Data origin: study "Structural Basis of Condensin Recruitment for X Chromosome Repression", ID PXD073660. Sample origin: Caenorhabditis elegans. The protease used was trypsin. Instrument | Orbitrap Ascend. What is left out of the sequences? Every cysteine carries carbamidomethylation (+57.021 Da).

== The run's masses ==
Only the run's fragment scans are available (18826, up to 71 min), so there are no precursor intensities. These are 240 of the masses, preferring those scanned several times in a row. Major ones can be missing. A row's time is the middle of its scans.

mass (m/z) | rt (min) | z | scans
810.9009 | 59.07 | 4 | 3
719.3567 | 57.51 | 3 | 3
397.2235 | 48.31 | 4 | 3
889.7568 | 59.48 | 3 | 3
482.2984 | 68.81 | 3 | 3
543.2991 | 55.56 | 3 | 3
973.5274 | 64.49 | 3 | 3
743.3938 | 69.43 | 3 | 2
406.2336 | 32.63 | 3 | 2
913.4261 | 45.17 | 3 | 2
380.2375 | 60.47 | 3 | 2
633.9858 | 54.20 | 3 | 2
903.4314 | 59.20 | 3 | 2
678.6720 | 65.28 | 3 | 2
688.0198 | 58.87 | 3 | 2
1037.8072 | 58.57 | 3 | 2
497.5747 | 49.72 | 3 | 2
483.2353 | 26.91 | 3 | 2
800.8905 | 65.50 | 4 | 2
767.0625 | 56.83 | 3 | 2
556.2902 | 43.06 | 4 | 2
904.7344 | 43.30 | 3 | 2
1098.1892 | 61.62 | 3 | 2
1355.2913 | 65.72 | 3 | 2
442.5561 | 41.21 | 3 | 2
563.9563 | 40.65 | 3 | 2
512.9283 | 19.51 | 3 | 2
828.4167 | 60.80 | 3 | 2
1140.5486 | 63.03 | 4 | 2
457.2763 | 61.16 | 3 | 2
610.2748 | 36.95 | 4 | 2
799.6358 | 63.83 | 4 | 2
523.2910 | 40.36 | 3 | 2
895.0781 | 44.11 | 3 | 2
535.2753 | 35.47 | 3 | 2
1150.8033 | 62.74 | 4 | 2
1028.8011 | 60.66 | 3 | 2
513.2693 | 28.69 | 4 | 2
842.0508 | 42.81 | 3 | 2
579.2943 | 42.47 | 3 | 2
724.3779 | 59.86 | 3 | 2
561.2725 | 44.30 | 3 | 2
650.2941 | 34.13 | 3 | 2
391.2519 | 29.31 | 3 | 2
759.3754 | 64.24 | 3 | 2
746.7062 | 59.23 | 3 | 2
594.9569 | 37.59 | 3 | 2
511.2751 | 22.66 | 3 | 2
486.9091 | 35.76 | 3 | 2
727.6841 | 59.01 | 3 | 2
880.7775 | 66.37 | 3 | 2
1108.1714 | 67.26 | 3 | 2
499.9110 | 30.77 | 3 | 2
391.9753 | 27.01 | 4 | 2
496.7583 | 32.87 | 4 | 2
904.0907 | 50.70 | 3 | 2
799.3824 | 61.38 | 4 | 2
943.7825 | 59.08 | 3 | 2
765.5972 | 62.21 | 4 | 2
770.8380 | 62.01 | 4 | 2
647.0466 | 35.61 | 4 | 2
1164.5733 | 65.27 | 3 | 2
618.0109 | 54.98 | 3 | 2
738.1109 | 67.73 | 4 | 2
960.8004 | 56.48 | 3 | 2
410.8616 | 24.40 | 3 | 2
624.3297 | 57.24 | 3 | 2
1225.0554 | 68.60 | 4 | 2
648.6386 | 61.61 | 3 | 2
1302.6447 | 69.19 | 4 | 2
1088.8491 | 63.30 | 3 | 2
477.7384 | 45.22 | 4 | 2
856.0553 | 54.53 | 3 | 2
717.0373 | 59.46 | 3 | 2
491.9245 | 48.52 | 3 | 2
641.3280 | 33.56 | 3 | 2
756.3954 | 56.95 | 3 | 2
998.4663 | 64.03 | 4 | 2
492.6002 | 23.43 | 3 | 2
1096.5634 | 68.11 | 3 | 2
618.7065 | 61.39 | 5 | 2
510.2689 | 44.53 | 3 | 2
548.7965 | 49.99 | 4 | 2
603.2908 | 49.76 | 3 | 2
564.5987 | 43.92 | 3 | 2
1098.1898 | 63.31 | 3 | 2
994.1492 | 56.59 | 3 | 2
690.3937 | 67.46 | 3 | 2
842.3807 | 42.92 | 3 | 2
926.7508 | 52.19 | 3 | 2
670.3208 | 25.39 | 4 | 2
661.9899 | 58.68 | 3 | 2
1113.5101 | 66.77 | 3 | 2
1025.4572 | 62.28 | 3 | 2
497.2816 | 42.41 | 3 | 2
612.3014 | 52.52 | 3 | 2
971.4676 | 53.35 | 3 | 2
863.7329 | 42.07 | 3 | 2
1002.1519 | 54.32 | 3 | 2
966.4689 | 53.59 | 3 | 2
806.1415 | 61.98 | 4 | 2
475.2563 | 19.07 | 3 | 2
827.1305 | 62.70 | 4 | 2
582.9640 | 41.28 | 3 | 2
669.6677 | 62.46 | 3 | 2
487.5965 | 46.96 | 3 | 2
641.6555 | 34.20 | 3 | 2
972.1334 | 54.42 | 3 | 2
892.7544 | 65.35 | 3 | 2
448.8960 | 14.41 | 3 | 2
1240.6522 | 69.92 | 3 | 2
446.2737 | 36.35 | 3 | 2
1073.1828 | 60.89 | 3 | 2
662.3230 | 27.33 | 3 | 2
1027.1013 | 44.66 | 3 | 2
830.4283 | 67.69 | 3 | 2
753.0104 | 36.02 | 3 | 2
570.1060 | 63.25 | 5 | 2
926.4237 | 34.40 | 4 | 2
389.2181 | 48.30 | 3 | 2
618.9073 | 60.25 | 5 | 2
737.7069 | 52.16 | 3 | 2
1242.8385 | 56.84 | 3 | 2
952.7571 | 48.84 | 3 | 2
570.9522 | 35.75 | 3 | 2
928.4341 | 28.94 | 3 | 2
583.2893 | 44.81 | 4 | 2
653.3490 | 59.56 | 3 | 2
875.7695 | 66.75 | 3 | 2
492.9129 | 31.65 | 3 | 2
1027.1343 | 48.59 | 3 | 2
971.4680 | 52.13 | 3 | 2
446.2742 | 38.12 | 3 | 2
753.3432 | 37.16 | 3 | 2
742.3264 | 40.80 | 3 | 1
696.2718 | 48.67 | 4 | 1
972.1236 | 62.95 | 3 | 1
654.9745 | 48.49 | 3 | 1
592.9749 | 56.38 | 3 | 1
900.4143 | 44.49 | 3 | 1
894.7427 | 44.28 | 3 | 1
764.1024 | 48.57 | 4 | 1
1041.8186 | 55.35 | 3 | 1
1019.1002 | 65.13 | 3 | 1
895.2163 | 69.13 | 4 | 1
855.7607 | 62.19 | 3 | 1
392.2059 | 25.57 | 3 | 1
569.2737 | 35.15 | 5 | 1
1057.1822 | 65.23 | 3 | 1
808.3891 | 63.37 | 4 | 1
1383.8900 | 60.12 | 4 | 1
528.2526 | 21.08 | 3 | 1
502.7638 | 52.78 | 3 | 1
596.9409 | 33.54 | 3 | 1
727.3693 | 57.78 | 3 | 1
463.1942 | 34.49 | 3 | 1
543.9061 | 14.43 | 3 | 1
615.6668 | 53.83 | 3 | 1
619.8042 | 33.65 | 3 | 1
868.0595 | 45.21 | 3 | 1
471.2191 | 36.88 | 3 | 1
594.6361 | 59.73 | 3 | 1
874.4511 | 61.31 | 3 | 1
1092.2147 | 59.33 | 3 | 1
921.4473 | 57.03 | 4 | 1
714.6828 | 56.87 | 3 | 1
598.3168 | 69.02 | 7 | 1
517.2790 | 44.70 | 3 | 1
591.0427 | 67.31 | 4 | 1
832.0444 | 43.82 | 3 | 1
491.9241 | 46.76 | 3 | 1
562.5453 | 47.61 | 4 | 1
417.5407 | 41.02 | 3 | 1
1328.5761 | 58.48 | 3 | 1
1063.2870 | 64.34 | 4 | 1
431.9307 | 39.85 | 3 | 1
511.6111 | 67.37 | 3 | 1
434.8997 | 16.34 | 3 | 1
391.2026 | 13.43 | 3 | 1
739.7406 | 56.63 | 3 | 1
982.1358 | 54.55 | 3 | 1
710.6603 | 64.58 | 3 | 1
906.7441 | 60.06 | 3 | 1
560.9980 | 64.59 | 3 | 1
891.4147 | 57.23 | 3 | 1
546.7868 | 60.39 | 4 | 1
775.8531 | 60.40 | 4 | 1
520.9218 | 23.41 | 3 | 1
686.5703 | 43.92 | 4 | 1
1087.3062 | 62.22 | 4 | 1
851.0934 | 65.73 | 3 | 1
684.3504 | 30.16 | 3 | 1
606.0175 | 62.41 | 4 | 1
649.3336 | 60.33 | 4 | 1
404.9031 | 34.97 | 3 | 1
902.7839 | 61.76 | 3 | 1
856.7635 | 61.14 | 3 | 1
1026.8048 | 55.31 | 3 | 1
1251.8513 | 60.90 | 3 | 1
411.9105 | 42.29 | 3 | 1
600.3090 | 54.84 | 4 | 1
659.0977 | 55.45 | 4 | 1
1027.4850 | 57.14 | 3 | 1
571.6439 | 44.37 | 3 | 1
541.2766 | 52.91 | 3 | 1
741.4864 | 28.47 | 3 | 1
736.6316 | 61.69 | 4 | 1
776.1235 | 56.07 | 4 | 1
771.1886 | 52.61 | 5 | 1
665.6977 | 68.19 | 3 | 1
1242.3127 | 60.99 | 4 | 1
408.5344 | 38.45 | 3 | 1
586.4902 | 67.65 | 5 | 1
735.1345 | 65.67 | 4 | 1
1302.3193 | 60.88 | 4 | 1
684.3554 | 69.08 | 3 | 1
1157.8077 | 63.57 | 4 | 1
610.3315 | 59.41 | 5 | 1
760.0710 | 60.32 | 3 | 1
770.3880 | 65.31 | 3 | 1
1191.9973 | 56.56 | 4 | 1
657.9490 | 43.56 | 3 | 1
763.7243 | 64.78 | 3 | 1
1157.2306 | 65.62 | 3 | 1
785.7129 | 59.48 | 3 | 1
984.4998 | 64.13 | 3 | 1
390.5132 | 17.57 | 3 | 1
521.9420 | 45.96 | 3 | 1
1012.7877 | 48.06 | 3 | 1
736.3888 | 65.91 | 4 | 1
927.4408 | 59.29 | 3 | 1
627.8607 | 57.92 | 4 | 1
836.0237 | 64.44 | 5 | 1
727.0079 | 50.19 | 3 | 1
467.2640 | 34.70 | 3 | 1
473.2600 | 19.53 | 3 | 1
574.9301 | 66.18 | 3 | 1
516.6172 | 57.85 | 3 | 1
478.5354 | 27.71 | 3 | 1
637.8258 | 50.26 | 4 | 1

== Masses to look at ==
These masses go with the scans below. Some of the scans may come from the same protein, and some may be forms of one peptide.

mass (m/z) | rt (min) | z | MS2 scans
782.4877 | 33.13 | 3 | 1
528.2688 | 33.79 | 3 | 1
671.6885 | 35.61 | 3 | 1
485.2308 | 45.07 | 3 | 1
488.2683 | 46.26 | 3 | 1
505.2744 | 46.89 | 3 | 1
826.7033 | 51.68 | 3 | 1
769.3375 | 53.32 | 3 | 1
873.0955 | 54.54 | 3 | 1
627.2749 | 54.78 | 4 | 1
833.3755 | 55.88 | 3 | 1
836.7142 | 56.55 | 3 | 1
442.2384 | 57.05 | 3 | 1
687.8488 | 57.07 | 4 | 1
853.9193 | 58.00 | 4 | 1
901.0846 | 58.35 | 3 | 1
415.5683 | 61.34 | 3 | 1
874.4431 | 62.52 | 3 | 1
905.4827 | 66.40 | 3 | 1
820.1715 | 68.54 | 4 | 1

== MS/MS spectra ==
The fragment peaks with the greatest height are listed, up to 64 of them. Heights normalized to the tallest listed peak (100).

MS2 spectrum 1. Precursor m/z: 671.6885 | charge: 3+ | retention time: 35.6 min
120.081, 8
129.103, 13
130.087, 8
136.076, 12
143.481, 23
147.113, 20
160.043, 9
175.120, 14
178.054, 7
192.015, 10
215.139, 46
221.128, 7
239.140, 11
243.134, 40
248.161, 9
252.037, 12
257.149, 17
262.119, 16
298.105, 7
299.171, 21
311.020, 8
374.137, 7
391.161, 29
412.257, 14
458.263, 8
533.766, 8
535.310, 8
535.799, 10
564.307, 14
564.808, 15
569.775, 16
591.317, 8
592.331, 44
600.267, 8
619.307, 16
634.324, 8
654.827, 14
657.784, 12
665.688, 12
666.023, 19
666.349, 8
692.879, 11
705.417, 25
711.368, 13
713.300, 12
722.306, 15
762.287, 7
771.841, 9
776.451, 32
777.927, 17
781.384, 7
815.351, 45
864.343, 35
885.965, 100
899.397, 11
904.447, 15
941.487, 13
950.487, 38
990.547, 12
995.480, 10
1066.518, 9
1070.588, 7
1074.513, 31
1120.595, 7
Possible sequences:
* IESEGLHKEDVAIGSSITK (75%)
* something else (25%)
Ions assigned: {"147.113": "y1", "248.161": "y2", "535.310": "y5", "592.331": "y6", "705.417": "y7", "776.451": "y8", "990.547": "y10", "692.879": "y13++", "777.927": "y15++", "885.965": "y17++", "950.487": "y18++", "243.134": "b2", "569.775": "b10++", "619.307": "b11++", "654.827": "b12++", "711.368": "b13++", "129.103": "y1-H2O", "130.087": "y1-NH3", "941.487": "y18-H2O++", "215.139": "a2", "665.688": "precursor-H2O+++", "666.023": "precursor-H2O+++ isotope"}

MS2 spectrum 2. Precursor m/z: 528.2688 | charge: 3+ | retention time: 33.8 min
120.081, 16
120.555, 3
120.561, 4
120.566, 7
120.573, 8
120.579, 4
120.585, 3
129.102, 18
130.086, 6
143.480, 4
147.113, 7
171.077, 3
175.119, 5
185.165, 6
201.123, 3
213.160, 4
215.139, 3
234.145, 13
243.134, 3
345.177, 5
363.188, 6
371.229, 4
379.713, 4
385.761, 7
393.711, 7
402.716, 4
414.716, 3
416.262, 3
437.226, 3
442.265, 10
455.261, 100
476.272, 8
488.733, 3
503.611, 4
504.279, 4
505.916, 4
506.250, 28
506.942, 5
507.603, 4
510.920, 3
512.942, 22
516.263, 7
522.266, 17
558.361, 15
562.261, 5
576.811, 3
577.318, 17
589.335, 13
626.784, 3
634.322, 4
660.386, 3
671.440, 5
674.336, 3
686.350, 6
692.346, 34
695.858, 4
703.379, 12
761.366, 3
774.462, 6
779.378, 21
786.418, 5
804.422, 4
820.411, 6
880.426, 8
Possible sequences:
* KLEAFNTSDTLESK (75%)
* something else (25%)
Ions assigned: {"147.113": "y1", "234.145": "y2", "363.188": "y3", "476.272": "y4", "577.318": "y5", "692.346": "y6", "779.378": "y7", "880.426": "y8", "371.229": "b3", "442.265": "b4", "589.335": "b5", "703.379": "b6", "804.422": "b7", "402.716": "b7++", "129.102": "y1-H2O", "130.086": "y1-NH3", "345.177": "y3-H2O", "674.336": "y6-H2O", "761.366": "y7-H2O", "488.733": "y9-H2O++", "686.350": "b6-NH3", "786.418": "b7-H2O", "393.711": "b7-H2O++", "437.226": "b8-H2O++", "522.266": "precursor-H2O+++", "215.139": "int. TL", "243.134": "int. LE", "120.081": "immonium F"}

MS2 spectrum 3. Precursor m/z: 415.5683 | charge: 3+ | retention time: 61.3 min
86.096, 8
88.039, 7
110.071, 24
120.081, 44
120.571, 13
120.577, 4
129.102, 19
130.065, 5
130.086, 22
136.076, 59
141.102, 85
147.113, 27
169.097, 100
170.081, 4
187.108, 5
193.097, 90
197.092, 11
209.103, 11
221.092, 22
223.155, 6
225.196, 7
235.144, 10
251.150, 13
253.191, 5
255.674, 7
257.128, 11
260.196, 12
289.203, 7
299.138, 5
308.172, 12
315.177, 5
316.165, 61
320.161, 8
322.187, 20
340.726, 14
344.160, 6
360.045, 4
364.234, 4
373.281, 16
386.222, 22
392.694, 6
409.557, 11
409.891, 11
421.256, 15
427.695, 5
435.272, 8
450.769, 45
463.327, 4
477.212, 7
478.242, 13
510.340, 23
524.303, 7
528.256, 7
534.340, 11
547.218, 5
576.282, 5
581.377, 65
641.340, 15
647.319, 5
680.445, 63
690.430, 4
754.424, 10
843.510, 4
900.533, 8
Possible sequences:
* M[Oxidation]SAAKSAAHILK via the M+1 peak (70%)
* something else (30%)
Protein: Uncharacterized protein ZK1307.1 (ZK1307.1, Q09359), if the peptide is right
Ions assigned: {"147.113": "y1", "260.196": "y2", "373.281": "y3", "510.340": "y4", "255.674": "y4++", "581.377": "y5", "129.102": "y1-H2O", "130.086": "y1-NH3", "427.695": "b9-NH3++", "409.557": "precursor-NH3+++", "86.096": "immonium L/I", "110.071": "immonium H", "409.891": "precursor-NH3+++ isotope"}

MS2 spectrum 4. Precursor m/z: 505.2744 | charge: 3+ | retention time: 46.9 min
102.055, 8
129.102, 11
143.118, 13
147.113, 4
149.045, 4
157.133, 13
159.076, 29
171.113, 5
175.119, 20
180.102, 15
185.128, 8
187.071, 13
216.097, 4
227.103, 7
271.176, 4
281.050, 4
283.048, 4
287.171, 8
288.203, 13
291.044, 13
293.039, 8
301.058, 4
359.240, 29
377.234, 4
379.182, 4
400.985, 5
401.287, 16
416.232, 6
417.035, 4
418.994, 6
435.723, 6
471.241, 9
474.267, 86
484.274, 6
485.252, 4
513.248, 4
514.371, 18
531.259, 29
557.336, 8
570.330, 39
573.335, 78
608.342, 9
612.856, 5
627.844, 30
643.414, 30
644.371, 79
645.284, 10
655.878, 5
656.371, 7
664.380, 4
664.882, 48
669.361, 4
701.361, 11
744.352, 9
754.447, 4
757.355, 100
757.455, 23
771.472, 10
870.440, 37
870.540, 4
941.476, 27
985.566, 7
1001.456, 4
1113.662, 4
Possible sequences: unassigned

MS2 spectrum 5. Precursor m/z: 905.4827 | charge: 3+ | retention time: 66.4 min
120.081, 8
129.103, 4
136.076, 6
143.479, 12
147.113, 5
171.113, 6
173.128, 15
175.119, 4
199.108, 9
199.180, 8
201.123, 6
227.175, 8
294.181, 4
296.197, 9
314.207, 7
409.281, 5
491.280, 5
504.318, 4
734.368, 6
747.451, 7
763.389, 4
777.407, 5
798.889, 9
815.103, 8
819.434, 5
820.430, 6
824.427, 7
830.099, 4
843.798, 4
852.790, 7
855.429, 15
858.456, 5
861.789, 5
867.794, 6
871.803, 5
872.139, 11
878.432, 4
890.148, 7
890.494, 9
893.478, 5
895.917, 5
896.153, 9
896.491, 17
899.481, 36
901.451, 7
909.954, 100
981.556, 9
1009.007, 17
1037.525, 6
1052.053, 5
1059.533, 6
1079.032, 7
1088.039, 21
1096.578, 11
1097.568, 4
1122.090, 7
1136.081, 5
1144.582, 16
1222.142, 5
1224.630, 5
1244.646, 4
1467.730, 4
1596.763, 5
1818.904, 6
Possible sequences:
* IISILGTPTKLENEQDAYSHPLFK (40%)
* something else (60%)
Ions assigned: {"147.113": "y1", "294.181": "y2", "504.318": "y4", "1818.904": "y15", "909.954": "y15++", "1009.007": "y17++", "1059.533": "y18++", "1088.039": "y19++", "1144.582": "y20++", "1244.646": "y22++", "830.099": "y22+++", "867.794": "y23+++", "227.175": "b2", "314.207": "b3", "129.103": "y1-H2O", "1079.032": "y19-H2O++", "296.197": "b3-H2O", "409.281": "b4-H2O", "199.180": "a2", "899.481": "precursor-H2O+++", "171.113": "int. LG", "173.128": "int. IS-CO", "199.108": "int. TP", "201.123": "int. IS", "120.081": "immonium F", "136.076": "immonium Y"}

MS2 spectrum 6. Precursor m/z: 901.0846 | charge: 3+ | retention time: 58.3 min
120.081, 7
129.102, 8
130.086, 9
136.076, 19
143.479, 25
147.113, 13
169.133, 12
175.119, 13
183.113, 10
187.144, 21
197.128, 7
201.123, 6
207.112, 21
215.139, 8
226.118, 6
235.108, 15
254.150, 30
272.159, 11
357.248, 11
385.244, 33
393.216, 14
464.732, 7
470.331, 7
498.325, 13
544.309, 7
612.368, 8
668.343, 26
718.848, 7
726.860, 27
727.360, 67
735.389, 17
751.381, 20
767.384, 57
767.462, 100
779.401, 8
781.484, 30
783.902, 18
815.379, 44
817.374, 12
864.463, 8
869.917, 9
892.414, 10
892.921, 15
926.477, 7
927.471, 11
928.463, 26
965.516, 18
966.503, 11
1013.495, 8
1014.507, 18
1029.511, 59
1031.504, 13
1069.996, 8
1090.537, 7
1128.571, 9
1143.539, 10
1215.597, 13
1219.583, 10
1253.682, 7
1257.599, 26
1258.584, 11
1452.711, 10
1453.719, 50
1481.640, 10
Possible sequences: no confident match

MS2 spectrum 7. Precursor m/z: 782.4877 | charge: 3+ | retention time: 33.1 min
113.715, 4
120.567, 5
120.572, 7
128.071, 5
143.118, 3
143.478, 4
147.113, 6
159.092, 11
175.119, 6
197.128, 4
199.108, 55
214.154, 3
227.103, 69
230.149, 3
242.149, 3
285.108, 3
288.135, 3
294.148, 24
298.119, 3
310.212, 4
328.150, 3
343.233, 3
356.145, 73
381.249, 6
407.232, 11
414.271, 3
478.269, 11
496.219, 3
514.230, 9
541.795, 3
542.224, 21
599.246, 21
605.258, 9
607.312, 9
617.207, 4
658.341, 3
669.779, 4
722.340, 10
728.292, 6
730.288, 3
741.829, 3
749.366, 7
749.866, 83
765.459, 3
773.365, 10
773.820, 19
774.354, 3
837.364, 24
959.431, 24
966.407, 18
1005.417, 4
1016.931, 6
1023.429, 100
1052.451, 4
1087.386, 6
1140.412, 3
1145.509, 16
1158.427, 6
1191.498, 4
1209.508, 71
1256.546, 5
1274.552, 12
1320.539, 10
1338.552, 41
Possible sequences: unassigned

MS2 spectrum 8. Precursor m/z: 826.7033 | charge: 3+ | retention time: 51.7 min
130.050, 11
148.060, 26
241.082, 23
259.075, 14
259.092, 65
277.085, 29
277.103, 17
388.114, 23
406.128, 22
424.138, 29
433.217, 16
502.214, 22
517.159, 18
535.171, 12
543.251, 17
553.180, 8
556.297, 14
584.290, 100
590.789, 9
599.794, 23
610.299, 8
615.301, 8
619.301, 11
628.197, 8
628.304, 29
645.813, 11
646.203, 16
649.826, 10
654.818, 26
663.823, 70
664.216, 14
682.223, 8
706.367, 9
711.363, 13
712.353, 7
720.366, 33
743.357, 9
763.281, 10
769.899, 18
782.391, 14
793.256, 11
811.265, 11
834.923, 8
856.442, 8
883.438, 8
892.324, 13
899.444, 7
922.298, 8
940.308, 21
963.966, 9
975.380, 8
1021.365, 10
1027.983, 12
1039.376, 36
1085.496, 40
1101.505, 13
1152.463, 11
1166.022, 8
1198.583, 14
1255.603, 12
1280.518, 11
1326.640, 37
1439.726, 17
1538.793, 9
Possible sequences:
* GRGAGGQPTTSDLGAIVEEEEM[Oxidation]EE (99%)
Protein: Condensin complex subunit dpy-26 (dpy-26, G5EGE9)
Ions assigned: {"148.060": "y1", "277.103": "y2", "424.138": "y3", "553.180": "y4", "682.223": "y5", "811.265": "y6", "940.308": "y7", "1039.376": "y8", "1152.463": "y9", "1280.518": "y11", "584.290": "b7", "782.391": "b9", "883.438": "b10", "1085.496": "b12", "543.251": "b12++", "1198.583": "b13", "599.794": "b13++", "1255.603": "b14", "628.304": "b14++", "1326.640": "b15", "663.823": "b15++", "1439.726": "b16", "720.366": "b16++", "1538.793": "b17", "769.899": "b17++", "1027.983": "b21++", "1101.505": "b22++", "1166.022": "b23++", "130.050": "y1-H2O", "259.092": "y2-H2O", "406.128": "y3-H2O", "535.171": "y4-H2O", "664.216": "y5-H2O", "793.256": "y6-H2O", "922.298": "y7-H2O", "975.380": "y8-CH4SO", "1021.365": "y8-H2O", "433.217": "b10-H2O++", "590.789": "b13-H2O++", "619.301": "b14-H2O++", "654.818": "b15-H2O++", "711.363": "b16-H2O++", "556.297": "a7", "259.075": "int. EM[Oxidation]-H2O", "277.085": "int. EM[Oxidation]", "502.214": "int. PTTSD", "615.301": "int. PTTSDL"}

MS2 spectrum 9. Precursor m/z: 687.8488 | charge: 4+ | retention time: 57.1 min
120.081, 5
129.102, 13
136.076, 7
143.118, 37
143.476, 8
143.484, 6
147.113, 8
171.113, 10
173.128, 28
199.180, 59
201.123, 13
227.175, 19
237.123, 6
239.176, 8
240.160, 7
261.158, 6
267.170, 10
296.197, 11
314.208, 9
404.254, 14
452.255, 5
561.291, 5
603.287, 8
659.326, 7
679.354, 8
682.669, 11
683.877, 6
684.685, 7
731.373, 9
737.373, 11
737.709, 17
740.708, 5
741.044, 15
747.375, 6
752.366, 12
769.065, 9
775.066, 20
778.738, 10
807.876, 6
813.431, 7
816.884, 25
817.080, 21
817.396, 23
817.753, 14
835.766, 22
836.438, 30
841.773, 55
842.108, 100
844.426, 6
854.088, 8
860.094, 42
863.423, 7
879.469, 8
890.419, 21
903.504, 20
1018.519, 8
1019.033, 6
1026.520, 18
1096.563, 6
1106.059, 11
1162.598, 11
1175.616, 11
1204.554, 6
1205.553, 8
Possible sequences: not identified

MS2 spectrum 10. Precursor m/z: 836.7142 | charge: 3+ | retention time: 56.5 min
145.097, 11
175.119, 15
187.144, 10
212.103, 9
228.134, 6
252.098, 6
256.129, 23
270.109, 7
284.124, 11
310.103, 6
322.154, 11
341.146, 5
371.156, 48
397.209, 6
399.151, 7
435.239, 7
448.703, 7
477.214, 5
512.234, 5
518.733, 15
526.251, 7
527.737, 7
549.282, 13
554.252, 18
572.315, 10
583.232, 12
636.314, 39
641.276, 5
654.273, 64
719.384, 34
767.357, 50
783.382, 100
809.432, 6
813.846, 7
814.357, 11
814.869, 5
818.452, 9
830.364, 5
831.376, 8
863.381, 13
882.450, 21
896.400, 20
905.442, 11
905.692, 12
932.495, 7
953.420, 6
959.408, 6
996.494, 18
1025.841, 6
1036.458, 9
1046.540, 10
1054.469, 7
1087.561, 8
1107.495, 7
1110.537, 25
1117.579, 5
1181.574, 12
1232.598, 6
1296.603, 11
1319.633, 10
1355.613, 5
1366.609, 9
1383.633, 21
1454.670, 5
Possible sequences:
* [Delta:H(2)C(2)]-TQDPDAIEGTASDANNVFSNLM[Oxidation]R (85%)
* something else (15%)
Protein: Condensin complex subunit dpy-26 (dpy-26, G5EGE9)
Ions assigned: {"175.119": "y1", "322.154": "y2", "435.239": "y3", "549.282": "y4", "636.314": "y5", "783.382": "y6", "882.450": "y7", "996.494": "y8", "1110.537": "y9", "1181.574": "y10", "1296.603": "y11", "1383.633": "y12", "1454.670": "y13", "256.129": "b2", "371.156": "b3", "583.232": "b5", "654.273": "b6", "767.357": "b7", "896.400": "b8", "953.420": "b9", "1054.469": "b10", "572.315": "y5-CH4SO", "719.384": "y6-CH4SO", "818.452": "y7-CH4SO", "932.495": "y8-CH4SO", "1046.540": "y9-CH4SO", "1117.579": "y10-CH4SO", "1232.598": "y11-CH4SO", "1319.633": "y12-CH4SO", "1366.609": "y12-NH3", "1036.458": "b10-H2O", "1107.495": "b11-H2O", "228.134": "a2", "284.124": "int. PDA", "341.146": "int. QDP", "397.209": "int. PDAI", "399.151": "int. DPDA", "526.251": "int. PDAIE"}

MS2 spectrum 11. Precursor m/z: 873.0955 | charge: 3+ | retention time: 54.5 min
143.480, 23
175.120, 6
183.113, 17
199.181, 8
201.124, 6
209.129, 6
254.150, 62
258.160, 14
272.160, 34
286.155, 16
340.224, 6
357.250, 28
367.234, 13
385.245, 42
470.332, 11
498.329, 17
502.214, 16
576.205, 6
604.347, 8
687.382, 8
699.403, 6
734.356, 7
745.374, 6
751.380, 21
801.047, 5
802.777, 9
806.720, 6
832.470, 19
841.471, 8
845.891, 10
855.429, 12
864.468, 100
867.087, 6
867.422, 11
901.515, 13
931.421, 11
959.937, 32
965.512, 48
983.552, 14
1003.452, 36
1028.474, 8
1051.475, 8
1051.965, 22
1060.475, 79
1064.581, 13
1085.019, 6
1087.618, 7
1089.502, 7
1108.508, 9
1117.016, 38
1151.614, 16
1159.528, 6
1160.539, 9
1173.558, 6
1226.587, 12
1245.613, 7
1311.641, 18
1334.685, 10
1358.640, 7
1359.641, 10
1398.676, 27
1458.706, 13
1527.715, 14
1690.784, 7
Possible sequences: unidentified

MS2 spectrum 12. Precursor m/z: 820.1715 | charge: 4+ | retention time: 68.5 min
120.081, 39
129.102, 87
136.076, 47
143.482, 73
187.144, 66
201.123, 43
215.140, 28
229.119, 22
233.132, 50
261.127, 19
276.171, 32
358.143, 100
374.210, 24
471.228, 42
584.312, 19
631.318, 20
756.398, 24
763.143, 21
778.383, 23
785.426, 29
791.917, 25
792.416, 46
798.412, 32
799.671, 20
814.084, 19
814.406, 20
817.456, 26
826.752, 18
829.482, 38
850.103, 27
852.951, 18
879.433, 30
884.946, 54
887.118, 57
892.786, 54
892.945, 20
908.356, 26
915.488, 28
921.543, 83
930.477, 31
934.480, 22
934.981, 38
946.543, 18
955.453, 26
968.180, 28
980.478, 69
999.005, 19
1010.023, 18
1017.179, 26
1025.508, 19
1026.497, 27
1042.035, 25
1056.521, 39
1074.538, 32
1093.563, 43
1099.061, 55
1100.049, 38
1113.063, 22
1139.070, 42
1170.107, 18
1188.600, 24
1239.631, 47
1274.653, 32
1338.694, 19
Possible sequences: unassigned

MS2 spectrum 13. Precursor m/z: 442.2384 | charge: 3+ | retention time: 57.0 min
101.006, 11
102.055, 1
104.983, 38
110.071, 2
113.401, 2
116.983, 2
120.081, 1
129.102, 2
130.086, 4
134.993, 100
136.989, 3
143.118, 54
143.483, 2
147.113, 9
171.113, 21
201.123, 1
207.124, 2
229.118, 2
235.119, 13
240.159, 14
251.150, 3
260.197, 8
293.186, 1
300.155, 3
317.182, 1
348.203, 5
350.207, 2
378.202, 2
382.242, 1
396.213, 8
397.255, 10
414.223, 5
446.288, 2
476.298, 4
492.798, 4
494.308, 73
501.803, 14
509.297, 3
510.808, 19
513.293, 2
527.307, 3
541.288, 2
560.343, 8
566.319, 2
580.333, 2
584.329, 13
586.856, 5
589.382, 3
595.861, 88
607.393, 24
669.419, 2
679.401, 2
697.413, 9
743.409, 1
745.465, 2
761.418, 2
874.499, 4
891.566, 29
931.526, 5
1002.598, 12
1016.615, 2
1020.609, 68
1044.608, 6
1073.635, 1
Possible sequences: not identified

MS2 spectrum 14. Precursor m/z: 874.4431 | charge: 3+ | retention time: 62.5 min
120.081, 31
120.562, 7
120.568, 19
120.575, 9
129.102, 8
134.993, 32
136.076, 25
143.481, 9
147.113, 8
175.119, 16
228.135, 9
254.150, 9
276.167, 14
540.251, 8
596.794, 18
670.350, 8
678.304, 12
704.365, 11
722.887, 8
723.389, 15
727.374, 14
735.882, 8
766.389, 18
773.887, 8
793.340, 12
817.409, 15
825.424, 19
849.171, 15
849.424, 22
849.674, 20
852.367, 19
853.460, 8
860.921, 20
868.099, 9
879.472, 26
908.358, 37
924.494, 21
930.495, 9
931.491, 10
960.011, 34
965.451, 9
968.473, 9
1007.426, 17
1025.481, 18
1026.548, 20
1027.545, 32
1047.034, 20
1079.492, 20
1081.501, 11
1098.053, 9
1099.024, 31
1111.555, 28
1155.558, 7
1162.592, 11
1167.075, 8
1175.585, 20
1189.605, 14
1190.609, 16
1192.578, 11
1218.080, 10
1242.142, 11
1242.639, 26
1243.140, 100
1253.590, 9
Possible sequences:
* FMGAEQSTRALFMAVRCLATFGR via the M+1 peak (60%)
* something else (40%)
Protein: Histone-lysine N-methyltransferase set-6 (set-6, O17679), if the peptide is right
Ions assigned: {"175.119": "y1", "1079.492": "b10", "540.251": "b10++", "1192.578": "b11", "596.794": "b11++", "1162.592": "y21-H2O++", "868.099": "precursor-H2O+++", "120.081": "immonium F"}

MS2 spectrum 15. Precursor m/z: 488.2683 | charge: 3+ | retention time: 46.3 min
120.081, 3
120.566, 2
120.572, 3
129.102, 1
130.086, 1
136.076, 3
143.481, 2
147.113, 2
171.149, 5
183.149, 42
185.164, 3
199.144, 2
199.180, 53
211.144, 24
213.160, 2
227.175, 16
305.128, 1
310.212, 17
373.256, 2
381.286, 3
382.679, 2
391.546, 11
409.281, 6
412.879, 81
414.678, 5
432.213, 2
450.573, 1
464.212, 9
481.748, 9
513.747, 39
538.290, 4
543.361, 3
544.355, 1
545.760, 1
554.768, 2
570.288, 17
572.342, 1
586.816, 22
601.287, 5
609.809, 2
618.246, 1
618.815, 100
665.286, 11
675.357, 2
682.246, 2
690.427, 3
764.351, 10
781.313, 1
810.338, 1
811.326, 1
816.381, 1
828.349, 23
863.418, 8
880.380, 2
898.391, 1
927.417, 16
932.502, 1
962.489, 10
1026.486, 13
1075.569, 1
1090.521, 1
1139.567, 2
Possible sequences: no confident match

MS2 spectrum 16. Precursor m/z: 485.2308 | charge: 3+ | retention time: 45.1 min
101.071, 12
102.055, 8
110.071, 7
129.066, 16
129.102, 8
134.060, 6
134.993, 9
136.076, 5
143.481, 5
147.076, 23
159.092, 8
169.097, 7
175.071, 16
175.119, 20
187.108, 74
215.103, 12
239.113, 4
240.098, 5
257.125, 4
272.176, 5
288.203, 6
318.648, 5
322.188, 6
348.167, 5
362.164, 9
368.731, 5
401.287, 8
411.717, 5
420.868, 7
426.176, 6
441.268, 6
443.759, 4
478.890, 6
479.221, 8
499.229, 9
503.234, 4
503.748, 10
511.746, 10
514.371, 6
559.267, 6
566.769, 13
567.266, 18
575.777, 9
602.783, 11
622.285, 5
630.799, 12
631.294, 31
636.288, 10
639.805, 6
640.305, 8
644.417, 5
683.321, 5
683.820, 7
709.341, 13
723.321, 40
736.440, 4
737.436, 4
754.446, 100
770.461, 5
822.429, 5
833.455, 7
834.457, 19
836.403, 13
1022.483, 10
Possible sequences: unidentified

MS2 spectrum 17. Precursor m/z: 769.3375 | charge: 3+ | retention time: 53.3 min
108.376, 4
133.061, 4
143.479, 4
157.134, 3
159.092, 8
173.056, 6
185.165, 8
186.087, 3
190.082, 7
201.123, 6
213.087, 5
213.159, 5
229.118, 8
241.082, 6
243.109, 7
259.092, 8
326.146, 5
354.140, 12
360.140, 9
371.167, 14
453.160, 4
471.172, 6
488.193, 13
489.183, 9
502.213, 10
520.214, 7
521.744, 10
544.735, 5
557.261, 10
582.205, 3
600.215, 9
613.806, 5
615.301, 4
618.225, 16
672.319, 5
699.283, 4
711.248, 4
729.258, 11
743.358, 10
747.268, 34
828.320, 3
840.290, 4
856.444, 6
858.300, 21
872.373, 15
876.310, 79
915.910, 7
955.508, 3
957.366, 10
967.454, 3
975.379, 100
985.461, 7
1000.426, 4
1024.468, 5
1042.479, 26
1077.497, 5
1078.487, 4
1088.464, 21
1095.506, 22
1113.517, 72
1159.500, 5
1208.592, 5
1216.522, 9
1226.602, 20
Possible sequences: not identified

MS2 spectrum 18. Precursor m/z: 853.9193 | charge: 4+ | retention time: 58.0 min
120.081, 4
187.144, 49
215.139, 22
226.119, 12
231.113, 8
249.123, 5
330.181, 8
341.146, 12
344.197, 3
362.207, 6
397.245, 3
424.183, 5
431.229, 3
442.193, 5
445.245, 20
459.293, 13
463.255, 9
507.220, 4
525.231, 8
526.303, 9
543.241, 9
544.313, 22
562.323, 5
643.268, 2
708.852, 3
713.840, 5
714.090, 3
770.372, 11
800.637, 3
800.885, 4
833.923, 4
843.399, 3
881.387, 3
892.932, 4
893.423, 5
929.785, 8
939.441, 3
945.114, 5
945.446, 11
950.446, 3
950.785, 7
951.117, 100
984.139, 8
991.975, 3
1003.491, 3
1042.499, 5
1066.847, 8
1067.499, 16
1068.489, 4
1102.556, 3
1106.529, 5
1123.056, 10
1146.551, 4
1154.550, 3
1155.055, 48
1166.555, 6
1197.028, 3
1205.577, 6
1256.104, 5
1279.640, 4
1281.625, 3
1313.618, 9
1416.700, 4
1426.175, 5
Possible sequences: no reliable match

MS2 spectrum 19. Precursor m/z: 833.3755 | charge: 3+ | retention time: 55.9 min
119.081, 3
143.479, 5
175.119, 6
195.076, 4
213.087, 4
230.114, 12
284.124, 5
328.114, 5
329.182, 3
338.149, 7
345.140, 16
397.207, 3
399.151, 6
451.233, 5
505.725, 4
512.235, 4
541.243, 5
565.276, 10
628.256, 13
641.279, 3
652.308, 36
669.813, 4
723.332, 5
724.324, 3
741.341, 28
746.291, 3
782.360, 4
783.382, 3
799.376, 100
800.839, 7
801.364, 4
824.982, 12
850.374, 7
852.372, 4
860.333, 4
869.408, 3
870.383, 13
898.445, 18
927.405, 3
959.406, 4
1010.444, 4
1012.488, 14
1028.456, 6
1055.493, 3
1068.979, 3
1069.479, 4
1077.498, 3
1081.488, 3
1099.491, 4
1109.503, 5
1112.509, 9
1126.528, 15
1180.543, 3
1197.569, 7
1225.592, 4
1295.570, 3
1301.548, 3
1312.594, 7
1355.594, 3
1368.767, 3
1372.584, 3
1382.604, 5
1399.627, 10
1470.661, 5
Possible sequences:
* TQDPDAIEGTASDANNVFSNLM[Dioxidation]R (90%)
Protein: Condensin complex subunit dpy-26 (dpy-26, G5EGE9)
Ions assigned: {"175.119": "y1", "338.149": "y2", "451.233": "y3", "565.276": "y4", "652.308": "y5", "799.376": "y6", "898.445": "y7", "1012.488": "y8", "1126.528": "y9", "1197.569": "y10", "1312.594": "y11", "1399.627": "y12", "1470.661": "y13", "1077.498": "y20++", "230.114": "b2", "345.140": "b3", "628.256": "b6", "741.341": "b7", "870.383": "b8", "927.405": "b9", "1028.456": "b10", "1099.491": "b11", "1301.548": "b13", "1372.584": "b14", "1109.503": "y9-NH3", "1180.543": "y10-NH3", "1295.570": "y11-NH3", "1382.604": "y12-NH3", "1068.979": "y20-NH3++", "213.087": "b2-NH3", "328.114": "b3-NH3", "723.332": "b7-H2O", "852.372": "b8-H2O", "1010.444": "b10-H2O", "1081.488": "b11-H2O", "284.124": "int. PDA", "397.207": "int. PDAI", "399.151": "int. DPDA", "1069.479": "y20-NH3++ isotope"}

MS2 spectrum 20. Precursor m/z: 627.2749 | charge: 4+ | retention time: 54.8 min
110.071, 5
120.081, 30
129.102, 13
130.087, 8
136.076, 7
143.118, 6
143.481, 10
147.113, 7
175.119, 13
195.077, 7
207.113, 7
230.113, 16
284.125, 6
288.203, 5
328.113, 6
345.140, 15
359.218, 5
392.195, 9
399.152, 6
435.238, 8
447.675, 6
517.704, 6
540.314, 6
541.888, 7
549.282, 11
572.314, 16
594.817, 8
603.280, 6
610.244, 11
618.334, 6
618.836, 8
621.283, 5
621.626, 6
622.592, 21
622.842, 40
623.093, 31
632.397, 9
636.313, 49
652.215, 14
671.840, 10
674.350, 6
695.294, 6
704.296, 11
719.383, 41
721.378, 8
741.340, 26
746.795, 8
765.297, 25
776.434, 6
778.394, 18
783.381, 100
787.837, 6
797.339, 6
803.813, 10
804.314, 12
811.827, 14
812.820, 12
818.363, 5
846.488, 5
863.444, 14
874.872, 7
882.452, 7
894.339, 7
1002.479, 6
Possible sequences:
* TQDPDAIEGTASDANNVFSNLM[Oxidation]R + an aluminium ion in place of three protons (+23.958 Da) (site open) (40%)
* something else (60%)
Protein: Condensin complex subunit dpy-26 (dpy-26, G5EGE9), if the peptide is right
Ions assigned: {"175.119": "y1", "435.238": "y3", "549.282": "y4", "636.313": "y5", "783.381": "y6", "392.195": "y6++", "882.452": "y7", "704.296": "y12++", "230.113": "b2", "345.140": "b3", "741.340": "b7", "572.314": "y5-CH4SO", "719.383": "y6-CH4SO", "695.294": "y12-H2O++", "328.113": "b3-NH3", "610.244": "b6-H2O", "284.125": "int. PDA", "399.152": "int. DPDA", "120.081": "immonium F"}

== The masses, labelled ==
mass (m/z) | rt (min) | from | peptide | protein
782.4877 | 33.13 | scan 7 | not assigned | -
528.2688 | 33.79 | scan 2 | KLEAFNTSDTLESK (uncertain) | -
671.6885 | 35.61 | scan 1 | IESEGLHKEDVAIGSSITK (uncertain) | -
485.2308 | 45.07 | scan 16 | not assigned | -
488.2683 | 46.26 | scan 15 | not assigned | -
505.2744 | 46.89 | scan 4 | not assigned | -
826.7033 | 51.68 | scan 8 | GRGAGGQPTTSDLGAIVEEEEM[Oxidation]EE | dpy-26
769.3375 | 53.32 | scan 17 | not assigned | -
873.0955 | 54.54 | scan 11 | not assigned | -
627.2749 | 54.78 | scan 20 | TQDPDAIEGTASDANNVFSNLM[Oxidation]R, carrying an aluminium ion in place of three protons (+23.958 Da) at an undetermined site (only a guess) | dpy-26, if the peptide is right
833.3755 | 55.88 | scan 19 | TQDPDAIEGTASDANNVFSNLM[Dioxidation]R | dpy-26
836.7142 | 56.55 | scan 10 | [Delta:H(2)C(2)]-TQDPDAIEGTASDANNVFSNLM[Oxidation]R | dpy-26
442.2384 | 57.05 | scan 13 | not assigned | -
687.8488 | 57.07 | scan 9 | not assigned | -
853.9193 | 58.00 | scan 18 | not assigned | -
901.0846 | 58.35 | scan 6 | not assigned | -
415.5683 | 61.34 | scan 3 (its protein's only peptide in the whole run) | M[Oxidation]SAAKSAAHILK via the M+1 peak (uncertain) | ZK1307.1, if the peptide is right (rests on one peptide)
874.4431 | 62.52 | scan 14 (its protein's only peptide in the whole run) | FMGAEQSTRALFMAVRCLATFGR via the M+1 peak (uncertain) | set-6, if the peptide is right (rests on one peptide)
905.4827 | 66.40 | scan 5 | IISILGTPTKLENEQDAYSHPLFK (only a guess) | -
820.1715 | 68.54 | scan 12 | not assigned | -

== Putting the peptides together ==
- Scans 8, 10 and 19: 2 peptides of Condensin complex subunit dpy-26 (dpy-26, G5EGE9). These scans cover residues 1208-1230 and 1240-1263 of its 1263 residues. Scan 20 may belong here too.